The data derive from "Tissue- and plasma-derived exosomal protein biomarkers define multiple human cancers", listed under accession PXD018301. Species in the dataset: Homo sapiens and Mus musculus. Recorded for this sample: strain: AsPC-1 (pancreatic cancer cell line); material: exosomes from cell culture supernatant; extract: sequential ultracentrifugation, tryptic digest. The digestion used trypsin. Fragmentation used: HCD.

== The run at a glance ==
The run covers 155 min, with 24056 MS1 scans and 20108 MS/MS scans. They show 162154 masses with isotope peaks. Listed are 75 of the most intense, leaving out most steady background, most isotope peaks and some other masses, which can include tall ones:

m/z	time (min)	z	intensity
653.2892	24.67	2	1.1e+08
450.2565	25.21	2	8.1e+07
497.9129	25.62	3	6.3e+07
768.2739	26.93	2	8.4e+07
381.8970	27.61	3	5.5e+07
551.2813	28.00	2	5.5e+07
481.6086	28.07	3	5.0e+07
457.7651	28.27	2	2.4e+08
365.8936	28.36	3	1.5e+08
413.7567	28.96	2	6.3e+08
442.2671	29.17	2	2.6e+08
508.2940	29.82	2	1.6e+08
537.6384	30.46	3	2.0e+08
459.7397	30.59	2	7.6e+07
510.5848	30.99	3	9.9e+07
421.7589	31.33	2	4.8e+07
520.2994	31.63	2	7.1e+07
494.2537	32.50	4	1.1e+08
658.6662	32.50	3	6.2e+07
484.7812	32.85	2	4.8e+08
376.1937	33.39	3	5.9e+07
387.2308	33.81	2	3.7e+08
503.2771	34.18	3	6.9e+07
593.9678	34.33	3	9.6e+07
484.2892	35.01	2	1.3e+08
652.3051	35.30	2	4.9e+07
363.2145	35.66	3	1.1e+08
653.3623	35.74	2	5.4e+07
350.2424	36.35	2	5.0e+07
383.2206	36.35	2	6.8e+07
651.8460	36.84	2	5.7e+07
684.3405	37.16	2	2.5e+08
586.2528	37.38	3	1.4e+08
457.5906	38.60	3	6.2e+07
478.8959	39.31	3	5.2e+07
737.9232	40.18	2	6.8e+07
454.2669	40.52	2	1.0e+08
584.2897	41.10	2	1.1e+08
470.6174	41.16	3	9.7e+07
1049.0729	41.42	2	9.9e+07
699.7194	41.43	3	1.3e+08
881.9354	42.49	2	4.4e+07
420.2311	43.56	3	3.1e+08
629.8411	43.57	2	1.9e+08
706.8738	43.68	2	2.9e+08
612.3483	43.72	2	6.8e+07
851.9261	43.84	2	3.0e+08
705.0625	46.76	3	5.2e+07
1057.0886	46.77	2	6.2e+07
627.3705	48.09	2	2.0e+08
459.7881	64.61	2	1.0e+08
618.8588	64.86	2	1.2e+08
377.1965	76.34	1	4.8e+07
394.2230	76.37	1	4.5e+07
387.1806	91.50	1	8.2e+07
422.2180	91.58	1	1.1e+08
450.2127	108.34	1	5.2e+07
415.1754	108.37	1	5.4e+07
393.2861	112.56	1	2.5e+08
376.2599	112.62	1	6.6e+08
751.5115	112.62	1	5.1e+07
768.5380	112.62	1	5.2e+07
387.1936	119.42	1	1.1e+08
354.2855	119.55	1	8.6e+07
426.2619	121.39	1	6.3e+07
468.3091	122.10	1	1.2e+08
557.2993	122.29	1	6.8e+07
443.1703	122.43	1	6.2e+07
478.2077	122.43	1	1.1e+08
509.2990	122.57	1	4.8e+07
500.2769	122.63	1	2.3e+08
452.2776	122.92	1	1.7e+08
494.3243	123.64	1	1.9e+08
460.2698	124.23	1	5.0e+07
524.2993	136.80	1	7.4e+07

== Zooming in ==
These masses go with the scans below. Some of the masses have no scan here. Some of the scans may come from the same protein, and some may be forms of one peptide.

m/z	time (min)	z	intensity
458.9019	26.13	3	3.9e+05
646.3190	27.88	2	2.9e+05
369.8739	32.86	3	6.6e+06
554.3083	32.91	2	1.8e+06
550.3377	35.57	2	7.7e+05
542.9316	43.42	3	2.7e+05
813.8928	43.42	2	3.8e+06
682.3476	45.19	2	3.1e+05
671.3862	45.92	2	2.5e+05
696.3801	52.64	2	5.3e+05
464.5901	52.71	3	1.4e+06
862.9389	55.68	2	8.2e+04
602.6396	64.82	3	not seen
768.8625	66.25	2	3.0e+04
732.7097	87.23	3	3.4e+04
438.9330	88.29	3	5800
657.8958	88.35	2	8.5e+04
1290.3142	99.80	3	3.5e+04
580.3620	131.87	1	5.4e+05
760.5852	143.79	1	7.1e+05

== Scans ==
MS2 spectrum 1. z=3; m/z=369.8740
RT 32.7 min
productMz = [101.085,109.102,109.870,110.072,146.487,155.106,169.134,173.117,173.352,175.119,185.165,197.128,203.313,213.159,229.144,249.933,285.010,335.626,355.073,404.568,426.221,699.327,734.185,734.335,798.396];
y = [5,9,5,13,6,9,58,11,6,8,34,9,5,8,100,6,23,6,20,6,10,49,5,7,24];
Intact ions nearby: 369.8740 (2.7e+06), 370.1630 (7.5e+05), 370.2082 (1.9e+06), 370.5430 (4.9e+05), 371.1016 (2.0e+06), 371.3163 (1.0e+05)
Fragment annotation:
| m/z | ion |
|---|---|
| 175.119 | y1 |
| 426.221 | y3 |
| 699.327 | y5 |
| 798.396 | y6 |
| 213.159 | b2 |
| 185.165 | a2 |
| 110.072 | imm(H) |
Proposed peptide: VLPVSWHNR, probability 0.99
From: Lactadherin (Mfge8, P21956, Mus musculus)

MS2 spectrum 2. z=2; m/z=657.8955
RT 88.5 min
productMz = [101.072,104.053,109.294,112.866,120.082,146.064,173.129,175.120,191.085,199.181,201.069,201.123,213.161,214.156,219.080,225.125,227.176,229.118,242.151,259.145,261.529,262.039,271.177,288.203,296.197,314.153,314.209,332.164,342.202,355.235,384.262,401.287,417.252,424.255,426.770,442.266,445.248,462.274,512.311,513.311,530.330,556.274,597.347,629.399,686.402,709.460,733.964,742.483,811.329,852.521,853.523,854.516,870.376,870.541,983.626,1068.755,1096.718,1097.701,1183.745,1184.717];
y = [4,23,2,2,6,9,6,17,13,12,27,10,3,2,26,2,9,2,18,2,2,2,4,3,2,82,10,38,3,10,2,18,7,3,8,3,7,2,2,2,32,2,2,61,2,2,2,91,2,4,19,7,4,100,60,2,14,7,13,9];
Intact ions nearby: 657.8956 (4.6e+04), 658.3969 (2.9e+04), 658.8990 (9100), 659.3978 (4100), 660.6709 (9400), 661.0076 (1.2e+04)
Fragment annotation:
| m/z | ion |
|---|---|
| 175.120 | y1 |
| 288.203 | y2 |
| 401.287 | y3 |
| 530.330 | y4 |
| 629.399 | y5 |
| 742.483 | y6 |
| 870.541 | y7 |
| 983.626 | y8 |
| 1096.718 | y9 |
| 1183.745 | y10 |
| 219.080 | b2 |
| 332.164 | b3 |
| 445.248 | b4 |
| 271.177 | y2-NH3 |
| 384.262 | y3-NH3 |
| 853.523 | y7-NH3 |
| 426.770 | y7-H2O^2 |
| 201.069 | b2-H2O |
| 314.153 | b3-H2O |
| 191.085 | a2 |
| 417.252 | a4 |
| 173.129 | SL-CO internal |
| 199.181 | LL-CO internal |
| 201.123 | SL internal |
| 213.161 | LV internal |
| 214.156 | LQ-CO internal |
| 227.176 | LL internal |
| 229.118 | VE internal |
| 242.151 | LQ internal |
| 296.197 | SLL-H2O internal |
| 314.209 | SLL internal |
| 342.202 | LVE internal |
| 355.235 | LLQ internal |
| 442.266 | SLLQ internal |
| 101.072 | imm(Q) |
| 104.053 | imm(M) |
Proposed peptide: MSLLQLVEILR, probability 0.99
From: Unconventional myosin-Ic (Myo1c, Q9WTI7, Mus musculus)

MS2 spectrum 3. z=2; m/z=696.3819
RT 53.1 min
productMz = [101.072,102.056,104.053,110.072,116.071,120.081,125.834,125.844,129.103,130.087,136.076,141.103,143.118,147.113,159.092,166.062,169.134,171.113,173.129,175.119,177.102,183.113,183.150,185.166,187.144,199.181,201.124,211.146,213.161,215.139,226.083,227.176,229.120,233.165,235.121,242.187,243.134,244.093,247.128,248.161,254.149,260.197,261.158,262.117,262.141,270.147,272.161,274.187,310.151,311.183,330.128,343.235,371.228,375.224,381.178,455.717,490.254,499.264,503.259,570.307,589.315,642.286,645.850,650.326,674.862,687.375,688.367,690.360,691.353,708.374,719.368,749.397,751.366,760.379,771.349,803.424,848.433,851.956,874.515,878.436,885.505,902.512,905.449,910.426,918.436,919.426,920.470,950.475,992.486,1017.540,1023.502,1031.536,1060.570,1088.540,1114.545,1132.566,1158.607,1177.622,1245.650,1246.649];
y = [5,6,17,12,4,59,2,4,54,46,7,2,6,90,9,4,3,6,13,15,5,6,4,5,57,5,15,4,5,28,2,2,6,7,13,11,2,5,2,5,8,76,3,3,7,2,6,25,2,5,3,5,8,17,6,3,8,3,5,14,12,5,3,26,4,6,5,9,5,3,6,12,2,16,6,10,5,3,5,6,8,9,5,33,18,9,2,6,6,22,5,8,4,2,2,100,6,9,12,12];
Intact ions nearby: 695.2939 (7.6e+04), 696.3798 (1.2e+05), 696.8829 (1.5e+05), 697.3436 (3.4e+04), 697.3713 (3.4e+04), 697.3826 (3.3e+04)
Fragment annotation:
| m/z | ion |
|---|---|
| 147.113 | y1 |
| 260.197 | y2 |
| 375.224 | y3 |
| 490.254 | y4 |
| 589.315 | y5 |
| 1177.622 | y10 |
| 215.139 | b2 |
| 690.360 | b6 |
| 902.512 | b8 |
| 1017.540 | b9 |
| 1132.566 | b10 |
| 1245.650 | b11 |
| 129.103 | y1-H2O |
| 130.087 | y1-NH3 |
| 242.187 | y2-H2O |
| 1114.545 | b10-H2O |
| 187.144 | a2 |
| 874.515 | a8 |
| 687.375 | precursor-H2O^2 |
| 185.166 | LV-CO internal |
| 201.124 | DL-CO internal |
| 213.161 | LV internal |
| 229.120 | DL internal |
| 233.165 | LF-CO internal |
| 261.158 | LF internal |
| 330.128 | VDD internal |
| 120.081 | imm(F) |
| 1246.649 | b11+i |
Proposed peptide: TLFGRDLVDDLK, probability 0.99
From: Annexin A5 (Anxa5, P48036, Mus musculus)

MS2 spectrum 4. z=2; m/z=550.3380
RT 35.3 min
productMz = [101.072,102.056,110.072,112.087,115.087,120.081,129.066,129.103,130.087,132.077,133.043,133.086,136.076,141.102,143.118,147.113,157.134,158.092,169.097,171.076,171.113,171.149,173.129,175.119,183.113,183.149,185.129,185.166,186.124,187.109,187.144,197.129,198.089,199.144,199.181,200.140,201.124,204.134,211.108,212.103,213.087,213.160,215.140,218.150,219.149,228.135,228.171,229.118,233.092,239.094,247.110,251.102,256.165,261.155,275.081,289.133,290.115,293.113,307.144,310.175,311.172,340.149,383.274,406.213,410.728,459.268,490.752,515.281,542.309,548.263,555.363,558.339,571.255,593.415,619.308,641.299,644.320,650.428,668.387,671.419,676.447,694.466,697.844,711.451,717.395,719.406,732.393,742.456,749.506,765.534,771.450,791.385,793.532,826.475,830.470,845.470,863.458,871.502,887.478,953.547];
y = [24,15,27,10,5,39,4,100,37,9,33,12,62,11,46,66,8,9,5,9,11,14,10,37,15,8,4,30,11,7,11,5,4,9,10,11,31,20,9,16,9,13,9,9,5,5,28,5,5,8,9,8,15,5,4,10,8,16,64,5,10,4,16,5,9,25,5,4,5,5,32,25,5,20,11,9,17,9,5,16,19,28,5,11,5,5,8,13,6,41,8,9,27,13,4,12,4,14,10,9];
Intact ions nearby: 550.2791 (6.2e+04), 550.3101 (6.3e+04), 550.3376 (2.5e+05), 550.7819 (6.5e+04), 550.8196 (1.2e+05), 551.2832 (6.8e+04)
Fragment annotation:
| m/z | ion |
|---|---|
| 147.113 | y1 |
| 307.144 | y2 |
| 406.213 | y3 |
| 717.395 | y6 |
| 830.470 | y7 |
| 383.274 | b3 |
| 593.415 | b5 |
| 694.466 | b6 |
| 793.532 | b7 |
| 953.547 | b8 |
| 129.103 | y1-H2O |
| 130.087 | y1-NH3 |
| 289.133 | y2-H2O |
| 290.115 | y2-NH3 |
| 676.447 | b6-H2O |
| 765.534 | a7 |
| 112.087 | imm(R-NH3) |
| 133.043 | imm(C(cam)) |
Proposed peptide: RILPLTVC[Carbamidomethyl]K, probability 0.99
From: Complement component C7 (C7, P10643, Homo sapiens)

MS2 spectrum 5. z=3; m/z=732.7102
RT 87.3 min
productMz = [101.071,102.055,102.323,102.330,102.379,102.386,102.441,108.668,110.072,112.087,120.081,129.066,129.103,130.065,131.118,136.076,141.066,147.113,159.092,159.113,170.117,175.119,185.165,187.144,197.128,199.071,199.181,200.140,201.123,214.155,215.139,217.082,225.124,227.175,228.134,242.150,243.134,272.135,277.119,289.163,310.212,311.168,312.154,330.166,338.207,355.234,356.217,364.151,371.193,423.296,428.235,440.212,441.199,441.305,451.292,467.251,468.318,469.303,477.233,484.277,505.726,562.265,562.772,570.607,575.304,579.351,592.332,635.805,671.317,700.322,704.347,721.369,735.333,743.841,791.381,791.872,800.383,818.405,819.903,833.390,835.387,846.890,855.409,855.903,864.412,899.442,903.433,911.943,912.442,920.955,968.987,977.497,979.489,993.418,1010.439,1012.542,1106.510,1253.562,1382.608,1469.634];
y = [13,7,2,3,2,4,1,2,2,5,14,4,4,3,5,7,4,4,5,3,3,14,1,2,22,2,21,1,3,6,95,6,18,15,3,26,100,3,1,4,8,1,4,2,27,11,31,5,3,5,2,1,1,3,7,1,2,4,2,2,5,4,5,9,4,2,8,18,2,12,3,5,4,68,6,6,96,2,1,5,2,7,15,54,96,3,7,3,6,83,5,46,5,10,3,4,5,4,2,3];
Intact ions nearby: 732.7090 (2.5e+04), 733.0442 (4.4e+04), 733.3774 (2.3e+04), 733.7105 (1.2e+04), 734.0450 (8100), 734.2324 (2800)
Fragment annotation:
| m/z | ion |
|---|---|
| 175.119 | y1 |
| 289.163 | y2 |
| 592.332 | y4 |
| 721.369 | y5 |
| 1010.439 | y7 |
| 505.726 | y7^2 |
| 562.265 | y8^2 |
| 635.805 | y9^2 |
| 700.322 | y10^2 |
| 743.841 | y11^2 |
| 800.383 | y12^2 |
| 864.412 | y13^2 |
| 920.955 | y14^2 |
| 977.497 | y15^2 |
| 243.134 | b2 |
| 356.217 | b3 |
| 469.303 | b4 |
| 272.135 | y2-NH3 |
| 428.235 | y3-NH3 |
| 575.304 | y4-NH3 |
| 704.347 | y5-NH3 |
| 833.390 | y6-NH3 |
| 993.418 | y7-NH3 |
| 1106.510 | y8-NH3 |
| 1253.562 | y9-NH3 |
| 1382.608 | y10-NH3 |
| 1469.634 | y11-NH3 |
| 735.333 | y11-NH3^2 |
| 791.381 | y12-H2O^2 |
| 791.872 | y12-NH3^2 |
| 855.409 | y13-H2O^2 |
| 855.903 | y13-NH3^2 |
| 911.943 | y14-H2O^2 |
| 912.442 | y14-NH3^2 |
| 968.987 | y15-NH3^2 |
| 225.124 | b2-H2O |
| 338.207 | b3-H2O |
| 451.292 | b4-H2O |
| 579.351 | b5-H2O |
| 102.055 | a1 |
| 215.139 | a2 |
| 441.305 | a4 |
| 199.071 | SE-H2O internal |
| 199.181 | LL-CO internal |
| 201.123 | LS internal |
| 214.155 | LQ-CO internal |
| 217.082 | SE internal |
| 227.175 | LL internal |
| 242.150 | LQ internal |
| 277.119 | EF internal |
| 312.154 | LSE-H2O internal |
| 330.166 | LSE internal |
| 355.234 | LLQ internal |
| 364.151 | SEF internal |
| 468.318 | LLLQ internal |
| 477.233 | LSEF internal |
| 101.071 | imm(Q) |
| 112.087 | imm(R-NH3) |
| 120.081 | imm(F) |
| 562.772 | y8^2+i |
Proposed peptide: ELLLQLSEFLC[Carbamidomethyl]EEFRNR, probability 0.99
From: Carboxypeptidase N catalytic chain (Cpn1, Q9JJN5, Mus musculus)

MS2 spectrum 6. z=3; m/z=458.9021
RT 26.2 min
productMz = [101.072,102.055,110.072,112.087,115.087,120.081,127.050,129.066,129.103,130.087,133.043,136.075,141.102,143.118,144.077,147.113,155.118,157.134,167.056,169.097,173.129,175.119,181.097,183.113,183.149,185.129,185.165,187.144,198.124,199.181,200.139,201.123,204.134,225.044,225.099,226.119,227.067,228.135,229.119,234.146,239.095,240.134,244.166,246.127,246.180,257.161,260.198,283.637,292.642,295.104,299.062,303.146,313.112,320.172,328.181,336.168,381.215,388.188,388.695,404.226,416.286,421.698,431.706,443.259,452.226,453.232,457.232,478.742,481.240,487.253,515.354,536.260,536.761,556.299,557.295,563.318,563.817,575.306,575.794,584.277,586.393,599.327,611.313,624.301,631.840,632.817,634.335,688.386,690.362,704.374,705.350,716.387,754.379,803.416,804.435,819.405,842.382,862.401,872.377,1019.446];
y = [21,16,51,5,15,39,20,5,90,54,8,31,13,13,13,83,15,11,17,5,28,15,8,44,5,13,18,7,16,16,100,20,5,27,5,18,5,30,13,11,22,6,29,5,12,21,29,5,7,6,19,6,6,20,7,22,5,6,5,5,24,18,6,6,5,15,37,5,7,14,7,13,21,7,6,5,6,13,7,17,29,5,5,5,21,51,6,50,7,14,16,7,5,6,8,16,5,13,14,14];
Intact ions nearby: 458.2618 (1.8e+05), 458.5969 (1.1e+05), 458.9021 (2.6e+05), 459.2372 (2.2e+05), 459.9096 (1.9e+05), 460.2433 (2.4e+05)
Fragment annotation:
| m/z | ion |
|---|---|
| 147.113 | y1 |
| 260.198 | y2 |
| 704.374 | y6 |
| 819.405 | y7 |
| 320.172 | b2 |
| 457.232 | b3 |
| 229.119 | b3^2 |
| 556.299 | b4 |
| 336.168 | b5^2 |
| 421.698 | b7^2 |
| 129.103 | y1-H2O |
| 130.087 | y1-NH3 |
| 303.146 | b2-NH3 |
| 453.232 | precursor-NH3^3 |
| 110.072 | imm(H) |
| 112.087 | imm(R-NH3) |
| 133.043 | imm(C(cam)) |
| 136.075 | imm(Y) |
Proposed peptide: YRHVDGNLC[Carbamidomethyl]IK, probability 0.99
From: Signal recognition particle 9 kDa protein (Srp9, P49962, Mus musculus)

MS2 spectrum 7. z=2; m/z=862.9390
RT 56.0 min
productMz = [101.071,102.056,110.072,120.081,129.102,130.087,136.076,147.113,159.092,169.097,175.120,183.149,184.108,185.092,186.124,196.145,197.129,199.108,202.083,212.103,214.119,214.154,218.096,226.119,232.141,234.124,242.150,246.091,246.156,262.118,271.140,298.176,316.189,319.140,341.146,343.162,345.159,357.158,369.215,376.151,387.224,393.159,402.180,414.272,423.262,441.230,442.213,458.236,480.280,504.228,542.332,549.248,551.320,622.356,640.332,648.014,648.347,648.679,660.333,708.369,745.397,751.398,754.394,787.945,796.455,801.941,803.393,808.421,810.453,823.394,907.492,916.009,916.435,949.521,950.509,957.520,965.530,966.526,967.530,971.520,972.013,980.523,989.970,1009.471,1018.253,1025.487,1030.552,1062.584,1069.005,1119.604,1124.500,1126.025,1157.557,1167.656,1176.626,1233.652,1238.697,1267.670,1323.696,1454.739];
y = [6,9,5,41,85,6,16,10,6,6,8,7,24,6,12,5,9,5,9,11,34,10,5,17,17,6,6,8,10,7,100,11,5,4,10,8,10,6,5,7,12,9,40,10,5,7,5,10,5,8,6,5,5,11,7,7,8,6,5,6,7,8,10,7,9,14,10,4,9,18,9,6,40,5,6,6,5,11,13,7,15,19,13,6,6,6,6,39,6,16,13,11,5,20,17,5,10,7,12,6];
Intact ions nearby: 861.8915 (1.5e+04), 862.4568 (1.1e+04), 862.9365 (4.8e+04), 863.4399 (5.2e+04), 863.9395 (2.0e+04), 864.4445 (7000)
Fragment annotation:
| m/z | ion |
|---|---|
| 147.113 | y1 |
| 423.262 | y3 |
| 551.320 | y4 |
| 622.356 | y5 |
| 751.398 | y6 |
| 965.530 | y8 |
| 1062.584 | y9 |
| 1176.626 | y10 |
| 1323.696 | y11 |
| 1454.739 | y12 |
| 271.140 | b2 |
| 402.180 | b3 |
| 549.248 | b4 |
| 130.087 | y1-NH3 |
| 129.102 | a1 |
| 393.159 | NMF internal |
| 640.332 | PTLEAQ internal |
| 101.071 | imm(Q) |
| 102.056 | imm(E) |
| 120.081 | imm(F) |
| 136.076 | imm(Y) |
Proposed peptide: [Carbamidomethyl]-VNMFNPTLEAQYIK, probability 0.70; alternatively other, probability 0.30
From: Lactadherin (Mfge8, P21956, Mus musculus), if the peptide is right

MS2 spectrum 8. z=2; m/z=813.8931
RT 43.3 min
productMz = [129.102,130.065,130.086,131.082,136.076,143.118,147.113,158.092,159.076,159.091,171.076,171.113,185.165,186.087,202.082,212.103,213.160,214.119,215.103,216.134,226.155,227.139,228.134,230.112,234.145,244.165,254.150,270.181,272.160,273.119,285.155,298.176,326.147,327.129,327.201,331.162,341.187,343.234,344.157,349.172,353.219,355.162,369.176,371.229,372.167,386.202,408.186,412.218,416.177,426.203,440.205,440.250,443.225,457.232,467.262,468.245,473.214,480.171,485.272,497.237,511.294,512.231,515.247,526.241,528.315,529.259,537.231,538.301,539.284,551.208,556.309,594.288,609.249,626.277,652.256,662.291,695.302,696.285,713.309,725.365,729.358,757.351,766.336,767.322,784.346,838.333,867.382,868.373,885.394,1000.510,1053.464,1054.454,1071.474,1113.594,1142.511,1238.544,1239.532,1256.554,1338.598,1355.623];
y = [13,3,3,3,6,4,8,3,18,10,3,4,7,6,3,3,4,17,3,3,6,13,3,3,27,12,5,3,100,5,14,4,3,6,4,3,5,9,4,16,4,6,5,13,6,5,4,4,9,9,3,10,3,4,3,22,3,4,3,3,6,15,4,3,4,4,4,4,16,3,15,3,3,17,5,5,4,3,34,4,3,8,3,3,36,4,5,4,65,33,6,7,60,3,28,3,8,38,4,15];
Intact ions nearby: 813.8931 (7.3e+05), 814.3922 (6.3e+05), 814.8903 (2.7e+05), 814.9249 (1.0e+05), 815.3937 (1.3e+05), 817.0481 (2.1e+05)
Fragment annotation:
| m/z | ion |
|---|---|
| 147.113 | y1 |
| 234.145 | y2 |
| 349.172 | y3 |
| 512.231 | y4 |
| 626.277 | y5 |
| 713.309 | y6 |
| 784.346 | y7 |
| 885.394 | y8 |
| 1071.474 | y9 |
| 1142.511 | y10 |
| 1256.554 | y11 |
| 1355.623 | y12 |
| 159.076 | b2 |
| 272.160 | b3 |
| 371.229 | b4 |
| 485.272 | b5 |
| 556.309 | b6 |
| 129.102 | y1-H2O |
| 130.086 | y1-NH3 |
| 216.134 | y2-H2O |
| 331.162 | y3-H2O |
| 609.249 | y5-NH3 |
| 695.302 | y6-H2O |
| 696.285 | y6-NH3 |
| 766.336 | y7-H2O |
| 767.322 | y7-NH3 |
| 867.382 | y8-H2O |
| 868.373 | y8-NH3 |
| 1053.464 | y9-H2O |
| 1054.454 | y9-NH3 |
| 1238.544 | y11-H2O |
| 1239.532 | y11-NH3 |
| 1338.598 | y12-NH3 |
| 254.150 | b3-H2O |
| 353.219 | b4-H2O |
| 467.262 | b5-H2O |
| 468.245 | b5-NH3 |
| 538.301 | b6-H2O |
| 539.284 | b6-NH3 |
| 725.365 | b7-NH3 |
| 131.082 | a2 |
| 244.165 | a3 |
| 343.234 | a4 |
| 528.315 | a6 |
| 143.118 | GI-CO internal |
| 158.092 | NA-CO internal |
| 171.113 | GI internal |
| 185.165 | IV-CO internal |
| 186.087 | NA internal |
| 202.082 | SN internal |
| 213.160 | IV internal |
| 214.119 | VN internal |
| 270.181 | GIV internal |
| 273.119 | ASN internal |
| 285.155 | VNA internal |
| 327.201 | IVN internal |
| 372.167 | NAW internal |
| 473.214 | NAWT internal |
| 480.171 | SNYD internal |
| 136.076 | imm(Y) |
| 159.091 | imm(W) |
Proposed peptide: TGIVNAWTASNYDSK, probability 0.99
From: Lactadherin (Mfge8, P21956, Mus musculus)

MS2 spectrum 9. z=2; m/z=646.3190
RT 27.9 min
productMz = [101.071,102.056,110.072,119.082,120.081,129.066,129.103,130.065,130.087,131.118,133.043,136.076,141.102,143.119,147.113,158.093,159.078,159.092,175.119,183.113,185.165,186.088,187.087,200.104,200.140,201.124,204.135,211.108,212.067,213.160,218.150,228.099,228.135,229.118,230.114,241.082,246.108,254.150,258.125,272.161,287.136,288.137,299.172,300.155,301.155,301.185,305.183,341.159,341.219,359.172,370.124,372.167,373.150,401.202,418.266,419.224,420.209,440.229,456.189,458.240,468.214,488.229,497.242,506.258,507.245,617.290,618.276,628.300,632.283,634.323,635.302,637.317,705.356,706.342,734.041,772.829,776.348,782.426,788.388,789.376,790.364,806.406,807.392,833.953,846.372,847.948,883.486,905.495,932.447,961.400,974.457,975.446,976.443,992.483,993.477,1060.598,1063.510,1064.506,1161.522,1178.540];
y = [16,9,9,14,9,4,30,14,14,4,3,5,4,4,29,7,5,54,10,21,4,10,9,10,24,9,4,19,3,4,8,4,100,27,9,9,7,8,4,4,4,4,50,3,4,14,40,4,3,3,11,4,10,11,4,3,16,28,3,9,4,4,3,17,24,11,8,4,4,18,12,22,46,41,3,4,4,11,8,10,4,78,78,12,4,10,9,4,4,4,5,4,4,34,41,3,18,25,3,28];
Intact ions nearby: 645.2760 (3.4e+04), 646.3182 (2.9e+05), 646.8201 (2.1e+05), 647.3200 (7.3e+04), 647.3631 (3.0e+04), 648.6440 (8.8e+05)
Fragment annotation:
| m/z | ion |
|---|---|
| 147.113 | y1 |
| 218.150 | y2 |
| 305.183 | y3 |
| 420.209 | y4 |
| 507.245 | y5 |
| 635.302 | y6 |
| 706.342 | y7 |
| 807.392 | y8 |
| 993.477 | y9 |
| 497.242 | y9^2 |
| 1064.506 | y10 |
| 1178.540 | y11 |
| 228.135 | b2 |
| 299.172 | b3 |
| 129.103 | y1-H2O |
| 130.087 | y1-NH3 |
| 201.124 | y2-NH3 |
| 617.290 | y6-H2O |
| 618.276 | y6-NH3 |
| 789.376 | y8-H2O |
| 790.364 | y8-NH3 |
| 975.446 | y9-H2O |
| 976.443 | y9-NH3 |
| 488.229 | y9-H2O^2 |
| 1161.522 | y11-NH3 |
| 211.108 | b2-NH3 |
| 200.140 | a2 |
| 637.317 | precursor-H2O^2 |
| 158.093 | NA-CO internal |
| 159.078 | SA internal |
| 186.088 | NA internal |
| 200.104 | AQ internal |
| 258.125 | AW internal |
| 287.136 | AQS internal |
| 288.137 | WT internal |
| 359.172 | AWT internal |
| 372.167 | NAW internal |
| 101.071 | imm(Q) |
| 159.092 | imm(W) |
Proposed peptide: INAWTAQSN[Deamidated]SAK, probability 0.98
From: Lactadherin (Mfge8, P21956, Mus musculus)

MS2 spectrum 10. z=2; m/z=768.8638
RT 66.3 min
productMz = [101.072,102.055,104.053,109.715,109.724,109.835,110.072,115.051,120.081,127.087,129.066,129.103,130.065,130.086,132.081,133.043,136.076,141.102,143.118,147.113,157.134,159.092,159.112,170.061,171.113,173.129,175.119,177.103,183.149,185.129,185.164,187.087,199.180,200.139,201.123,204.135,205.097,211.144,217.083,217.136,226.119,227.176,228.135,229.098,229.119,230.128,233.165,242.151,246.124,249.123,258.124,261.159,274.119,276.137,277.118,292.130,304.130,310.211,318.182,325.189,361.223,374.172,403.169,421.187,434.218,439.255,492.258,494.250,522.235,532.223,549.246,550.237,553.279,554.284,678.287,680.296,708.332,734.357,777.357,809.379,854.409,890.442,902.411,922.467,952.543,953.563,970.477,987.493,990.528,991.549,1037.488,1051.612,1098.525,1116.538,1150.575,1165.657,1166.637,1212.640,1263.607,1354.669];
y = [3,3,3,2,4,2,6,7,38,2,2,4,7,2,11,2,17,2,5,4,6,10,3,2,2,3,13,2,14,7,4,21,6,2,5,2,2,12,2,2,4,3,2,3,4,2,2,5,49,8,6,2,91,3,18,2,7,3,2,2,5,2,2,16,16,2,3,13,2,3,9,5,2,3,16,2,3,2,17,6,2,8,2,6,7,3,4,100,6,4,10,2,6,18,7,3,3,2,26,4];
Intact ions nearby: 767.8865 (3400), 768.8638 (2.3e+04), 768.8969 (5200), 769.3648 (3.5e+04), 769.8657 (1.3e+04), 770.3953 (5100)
Fragment annotation:
| m/z | ion |
|---|---|
| 175.119 | y1 |
| 434.218 | y3 |
| 549.246 | y4 |
| 678.287 | y5 |
| 777.357 | y6 |
| 890.442 | y7 |
| 987.493 | y8 |
| 494.250 | y8^2 |
| 1116.538 | y9 |
| 1263.607 | y10 |
| 274.119 | b2 |
| 421.187 | b3 |
| 1098.525 | y9-H2O |
| 532.223 | b4-H2O |
| 246.124 | a2 |
| 183.149 | PL-CO internal |
| 201.123 | VE-CO internal |
| 211.144 | PL internal |
| 229.119 | VE internal |
| 249.123 | FE-CO internal |
| 277.118 | FE internal |
| 310.211 | PLV internal |
| 374.172 | FEP internal |
| 439.255 | EPLV internal |
| 554.284 | PLVED internal |
| 101.072 | imm(Q) |
| 102.055 | imm(E) |
| 104.053 | imm(M) |
| 120.081 | imm(F) |
| 159.092 | imm(W) |
Proposed peptide: SWFEPLVEDMQR, probability 0.99
From: Apolipoprotein E (APOE, P02649, Homo sapiens)

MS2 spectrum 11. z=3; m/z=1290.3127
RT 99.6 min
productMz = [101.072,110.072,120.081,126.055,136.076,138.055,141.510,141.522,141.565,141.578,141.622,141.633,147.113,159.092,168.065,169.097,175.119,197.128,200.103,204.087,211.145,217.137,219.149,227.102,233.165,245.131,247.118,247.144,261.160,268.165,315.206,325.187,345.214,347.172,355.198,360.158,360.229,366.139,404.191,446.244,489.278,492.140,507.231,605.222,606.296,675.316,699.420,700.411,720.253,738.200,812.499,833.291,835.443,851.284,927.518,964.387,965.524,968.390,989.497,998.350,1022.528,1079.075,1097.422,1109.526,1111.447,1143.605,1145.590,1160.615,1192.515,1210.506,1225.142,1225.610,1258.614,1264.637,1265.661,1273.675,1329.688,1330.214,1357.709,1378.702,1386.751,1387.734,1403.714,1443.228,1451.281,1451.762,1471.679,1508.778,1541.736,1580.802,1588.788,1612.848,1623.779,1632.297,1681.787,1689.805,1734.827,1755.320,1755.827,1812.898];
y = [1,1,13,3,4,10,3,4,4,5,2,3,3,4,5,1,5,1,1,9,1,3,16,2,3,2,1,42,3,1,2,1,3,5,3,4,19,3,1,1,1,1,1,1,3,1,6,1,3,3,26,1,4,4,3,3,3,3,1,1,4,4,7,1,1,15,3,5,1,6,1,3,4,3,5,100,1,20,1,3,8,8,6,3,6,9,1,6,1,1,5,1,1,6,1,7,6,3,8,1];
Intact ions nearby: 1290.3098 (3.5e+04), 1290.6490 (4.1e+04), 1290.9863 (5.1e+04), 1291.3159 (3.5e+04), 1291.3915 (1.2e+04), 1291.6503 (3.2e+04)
Fragment annotation:
| m/z | ion |
|---|---|
| 175.119 | y1 |
| 489.278 | y4 |
| 699.420 | y6 |
| 812.499 | y7 |
| 927.518 | y8 |
| 1143.605 | y10 |
| 1258.614 | y11 |
| 1357.709 | y12 |
| 835.443 | y15^2 |
| 965.524 | y17^2 |
| 1022.528 | y18^2 |
| 1079.075 | y19^2 |
| 1160.615 | y20^2 |
| 1225.142 | y21^2 |
| 1273.675 | y22^2 |
| 1330.214 | y23^2 |
| 1386.751 | y24^2 |
| 1451.281 | y25^2 |
| 1508.778 | y26^2 |
| 1588.788 | y27^2 |
| 1632.297 | y28^2 |
| 1689.805 | y29^2 |
| 1755.320 | y30^2 |
| 247.144 | b2 |
| 360.229 | b3 |
| 606.296 | b5 |
| 968.390 | b8 |
| 1097.422 | b9 |
| 1210.506 | b10 |
| 1471.679 | b25^2 |
| 1264.637 | y22-H2O^2 |
| 1623.779 | y28-NH3^2 |
| 675.316 | b6-H2O |
| 1192.515 | b10-H2O |
| 1681.787 | b29-H2O^2 |
| 219.149 | a2 |
| 211.145 | IP internal |
| 217.137 | IM-CO internal |
| 227.102 | PE internal |
| 233.165 | FI-CO internal |
| 245.131 | IM internal |
| 261.160 | FI internal |
| 325.187 | PLN internal |
| 360.158 | IMD internal |
| 492.140 | SC[Carbamidomethyl]DE internal |
| 507.231 | FIMD internal |
| 120.081 | imm(F) |
| 136.076 | imm(Y) |
| 1755.827 | y30^2+i |
Proposed peptide: VFIMDSC[Carbamidomethyl]DELIPEYLNFIRGVVDSEDLPLNISR, probability 0.99
From: Heat shock protein HSP 90-beta (HSP90AB1, P08238, Homo sapiens)

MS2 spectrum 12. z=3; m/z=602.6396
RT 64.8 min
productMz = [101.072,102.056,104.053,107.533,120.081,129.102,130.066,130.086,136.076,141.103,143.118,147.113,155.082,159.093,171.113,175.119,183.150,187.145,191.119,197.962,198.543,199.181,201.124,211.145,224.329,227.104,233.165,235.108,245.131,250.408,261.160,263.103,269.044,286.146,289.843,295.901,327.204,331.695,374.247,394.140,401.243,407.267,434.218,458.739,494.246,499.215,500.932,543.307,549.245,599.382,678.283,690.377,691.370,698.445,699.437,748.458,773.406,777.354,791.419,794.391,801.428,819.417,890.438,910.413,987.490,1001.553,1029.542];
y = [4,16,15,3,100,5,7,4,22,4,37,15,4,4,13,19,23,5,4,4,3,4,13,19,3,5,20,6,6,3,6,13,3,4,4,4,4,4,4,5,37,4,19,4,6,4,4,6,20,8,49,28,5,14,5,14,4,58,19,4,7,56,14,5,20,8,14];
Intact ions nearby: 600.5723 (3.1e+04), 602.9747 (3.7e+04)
Fragment annotation:
| m/z | ion |
|---|---|
| 175.119 | y1 |
| 434.218 | y3 |
| 549.245 | y4 |
| 678.283 | y5 |
| 777.354 | y6 |
| 890.438 | y7 |
| 987.490 | y8 |
| 494.246 | y8^2 |
| 819.417 | b6 |
| 458.739 | b7^2 |
| 1029.542 | b8 |
| 286.146 | y2-NH3 |
| 183.150 | PL-CO internal |
| 211.145 | PL internal |
| 227.104 | EP internal |
| 101.072 | imm(Q) |
| 102.056 | imm(E) |
| 104.053 | imm(M) |
| 120.081 | imm(F) |
| 159.093 | imm(W) |
Proposed peptide: LKS[Formyl]WFEPLVEDMQR, probability 0.45; alternatively [Formyl]-LKSWFEPLVEDMQR, probability 0.40; alternatively other, probability 0.15
Localization is not certain.
From: Apolipoprotein E (APOE, P02649, Homo sapiens)

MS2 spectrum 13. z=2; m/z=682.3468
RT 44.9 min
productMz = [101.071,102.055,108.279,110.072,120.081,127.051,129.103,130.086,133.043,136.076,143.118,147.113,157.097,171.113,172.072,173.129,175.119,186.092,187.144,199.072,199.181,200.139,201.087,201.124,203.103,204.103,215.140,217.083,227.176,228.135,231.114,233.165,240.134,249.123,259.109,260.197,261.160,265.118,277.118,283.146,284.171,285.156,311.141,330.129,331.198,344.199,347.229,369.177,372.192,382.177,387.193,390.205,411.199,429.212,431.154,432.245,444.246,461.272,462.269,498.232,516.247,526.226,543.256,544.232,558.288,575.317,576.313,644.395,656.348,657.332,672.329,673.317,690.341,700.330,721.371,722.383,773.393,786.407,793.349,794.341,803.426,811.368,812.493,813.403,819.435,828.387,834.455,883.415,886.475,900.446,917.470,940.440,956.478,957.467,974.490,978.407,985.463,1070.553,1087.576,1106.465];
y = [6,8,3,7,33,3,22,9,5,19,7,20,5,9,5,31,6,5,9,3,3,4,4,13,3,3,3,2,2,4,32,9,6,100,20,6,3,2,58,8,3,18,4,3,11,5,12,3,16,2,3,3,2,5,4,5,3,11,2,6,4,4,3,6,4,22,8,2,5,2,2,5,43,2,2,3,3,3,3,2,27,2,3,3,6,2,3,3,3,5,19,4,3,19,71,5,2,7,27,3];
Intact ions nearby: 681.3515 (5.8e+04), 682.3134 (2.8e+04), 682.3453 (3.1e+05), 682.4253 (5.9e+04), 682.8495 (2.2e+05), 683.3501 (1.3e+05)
Fragment annotation:
| m/z | ion |
|---|---|
| 147.113 | y1 |
| 260.197 | y2 |
| 347.229 | y3 |
| 461.272 | y4 |
| 575.317 | y5 |
| 690.341 | y6 |
| 803.426 | y7 |
| 917.470 | y8 |
| 974.490 | y9 |
| 1087.576 | y10 |
| 277.118 | b2 |
| 390.205 | b3 |
| 129.103 | y1-H2O |
| 130.086 | y1-NH3 |
| 444.246 | y4-NH3 |
| 558.288 | y5-NH3 |
| 672.329 | y6-H2O |
| 673.317 | y6-NH3 |
| 786.407 | y7-NH3 |
| 900.446 | y8-NH3 |
| 956.478 | y9-H2O |
| 957.467 | y9-NH3 |
| 1070.553 | y10-NH3 |
| 259.109 | b2-H2O |
| 372.192 | b3-H2O |
| 429.212 | b4-H2O |
| 543.256 | b5-H2O |
| 102.055 | a1 |
| 249.123 | a2 |
| 143.118 | LG-CO internal |
| 171.113 | LG internal |
| 172.072 | GN internal |
| 173.129 | SL-CO internal |
| 200.139 | NL-CO internal |
| 201.124 | SL internal |
| 228.135 | NL internal |
| 233.165 | FL-CO internal |
| 261.160 | FL internal |
| 285.156 | LGN internal |
| 431.154 | DNNS internal |
| 120.081 | imm(F) |
Proposed peptide: EFLGNLDNNSLK, probability 0.99
From: Lactadherin (Mfge8, P21956, Mus musculus)

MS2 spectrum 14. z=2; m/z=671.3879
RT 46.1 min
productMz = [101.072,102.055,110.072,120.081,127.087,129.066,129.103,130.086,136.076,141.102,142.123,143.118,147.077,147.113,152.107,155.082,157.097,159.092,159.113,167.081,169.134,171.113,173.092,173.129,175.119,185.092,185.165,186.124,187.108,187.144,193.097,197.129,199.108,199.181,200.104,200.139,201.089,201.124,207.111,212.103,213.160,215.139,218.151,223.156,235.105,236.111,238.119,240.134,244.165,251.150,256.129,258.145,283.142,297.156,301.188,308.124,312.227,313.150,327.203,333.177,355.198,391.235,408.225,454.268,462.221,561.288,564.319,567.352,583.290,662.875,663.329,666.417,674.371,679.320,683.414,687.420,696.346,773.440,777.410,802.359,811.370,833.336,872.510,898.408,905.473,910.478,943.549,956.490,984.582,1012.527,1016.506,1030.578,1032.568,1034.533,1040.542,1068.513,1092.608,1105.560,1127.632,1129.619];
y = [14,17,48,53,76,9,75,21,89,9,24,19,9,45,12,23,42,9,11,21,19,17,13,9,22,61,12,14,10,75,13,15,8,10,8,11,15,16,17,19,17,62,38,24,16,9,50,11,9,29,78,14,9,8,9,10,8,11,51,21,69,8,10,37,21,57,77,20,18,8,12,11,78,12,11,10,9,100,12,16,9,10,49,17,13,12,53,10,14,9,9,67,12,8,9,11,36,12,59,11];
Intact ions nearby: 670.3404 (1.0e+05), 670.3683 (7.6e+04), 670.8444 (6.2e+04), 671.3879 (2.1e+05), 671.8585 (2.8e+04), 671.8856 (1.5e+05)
Fragment annotation:
| m/z | ion |
|---|---|
| 147.113 | y1 |
| 218.151 | y2 |
| 333.177 | y3 |
| 462.221 | y4 |
| 561.288 | y5 |
| 674.371 | y6 |
| 773.440 | y7 |
| 872.510 | y8 |
| 943.549 | y9 |
| 1030.578 | y10 |
| 1127.632 | y11 |
| 564.319 | y11^2 |
| 215.139 | b2 |
| 129.103 | y1-H2O |
| 130.086 | y1-NH3 |
| 200.139 | y2-H2O |
| 201.124 | y2-NH3 |
| 197.129 | b2-H2O |
| 187.144 | a2 |
| 662.875 | precursor-NH3^2 |
| 238.119 | PSA-H2O internal |
| 240.134 | SAV-H2O internal |
| 256.129 | PSA internal |
| 258.145 | SAV internal |
| 312.227 | VVI internal |
| 355.198 | PSAV internal |
| 454.268 | PSAVV internal |
| 567.352 | PSAVVI internal |
| 102.055 | imm(E) |
Proposed peptide: LTPSAVVIVEDAK, probability 0.99
From: Unconventional myosin-Ic (Myo1c, Q9WTI7, Mus musculus)

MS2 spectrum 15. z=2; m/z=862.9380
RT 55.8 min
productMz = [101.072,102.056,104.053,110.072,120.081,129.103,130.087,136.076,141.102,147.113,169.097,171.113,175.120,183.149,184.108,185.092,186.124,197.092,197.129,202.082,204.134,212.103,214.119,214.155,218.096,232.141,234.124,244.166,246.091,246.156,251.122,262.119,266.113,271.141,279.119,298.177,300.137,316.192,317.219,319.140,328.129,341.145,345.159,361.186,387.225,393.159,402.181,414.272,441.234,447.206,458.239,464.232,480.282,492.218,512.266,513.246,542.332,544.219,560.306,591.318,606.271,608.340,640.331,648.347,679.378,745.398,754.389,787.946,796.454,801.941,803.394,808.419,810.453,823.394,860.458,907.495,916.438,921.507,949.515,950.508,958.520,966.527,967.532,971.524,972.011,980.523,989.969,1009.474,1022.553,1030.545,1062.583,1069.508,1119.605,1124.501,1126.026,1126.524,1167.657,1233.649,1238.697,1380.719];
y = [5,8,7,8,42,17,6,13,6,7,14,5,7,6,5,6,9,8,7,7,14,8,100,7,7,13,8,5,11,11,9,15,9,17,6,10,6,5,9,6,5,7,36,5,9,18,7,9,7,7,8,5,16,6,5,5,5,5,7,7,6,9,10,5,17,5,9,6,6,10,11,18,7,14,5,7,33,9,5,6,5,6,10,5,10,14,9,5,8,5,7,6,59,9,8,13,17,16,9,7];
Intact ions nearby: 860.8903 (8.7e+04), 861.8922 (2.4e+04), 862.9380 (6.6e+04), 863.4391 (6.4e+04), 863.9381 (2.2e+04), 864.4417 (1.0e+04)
Fragment annotation: no assignments
Proposed peptide: no peptide assigned

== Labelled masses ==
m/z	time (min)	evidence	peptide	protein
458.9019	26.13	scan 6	YRHVDGNLC[Carbamidomethyl]IK	Srp9
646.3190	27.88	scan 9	INAWTAQSN[Deamidated]SAK	Mfge8
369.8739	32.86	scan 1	VLPVSWHNR	Mfge8
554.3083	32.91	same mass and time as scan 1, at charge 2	VLPVSWHNR	Mfge8
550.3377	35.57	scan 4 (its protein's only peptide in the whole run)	RILPLTVC[Carbamidomethyl]K	C7 (rests on one peptide)
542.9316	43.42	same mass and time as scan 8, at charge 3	TGIVNAWTASNYDSK	Mfge8
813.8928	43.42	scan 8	TGIVNAWTASNYDSK	Mfge8
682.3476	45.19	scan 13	EFLGNLDNNSLK	Mfge8
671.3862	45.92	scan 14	LTPSAVVIVEDAK	Myo1c
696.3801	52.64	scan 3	TLFGRDLVDDLK	Anxa5
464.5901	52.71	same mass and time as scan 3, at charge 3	TLFGRDLVDDLK	Anxa5
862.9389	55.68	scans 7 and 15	[Carbamidomethyl]-VNMFNPTLEAQYIK (uncertain)	Mfge8, if the peptide is right
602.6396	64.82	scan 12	LKS[Formyl]WFEPLVEDMQR (site uncertain)	APOE
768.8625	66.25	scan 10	SWFEPLVEDMQR	APOE
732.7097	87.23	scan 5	ELLLQLSEFLC[Carbamidomethyl]EEFRNR	Cpn1
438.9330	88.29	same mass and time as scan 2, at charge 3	MSLLQLVEILR	Myo1c
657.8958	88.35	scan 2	MSLLQLVEILR	Myo1c
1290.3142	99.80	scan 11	VFIMDSC[Carbamidomethyl]DELIPEYLNFIRGVVDSEDLPLNISR	HSP90AB1
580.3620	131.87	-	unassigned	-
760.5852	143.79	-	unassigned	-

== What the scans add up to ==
- Scans 1, 8, 9 and 13: 4 peptides of Lactadherin (Mfge8, P21956, Mus musculus). These scans cover residues 189-203, 259-270, 353-364 and 445-453 of its 463 residues. Scan 7 may belong here too.
- Scans 2 and 14: 2 peptides of Unconventional myosin-Ic (Myo1c, Q9WTI7, Mus musculus). These scans cover residues 606-616 and 942-954 of its 1063 residues.
- Scans 10 and 12: 2 peptides of Apolipoprotein E (APOE, P02649, Homo sapiens). These scans cover residues 279-292 of its 317 residues.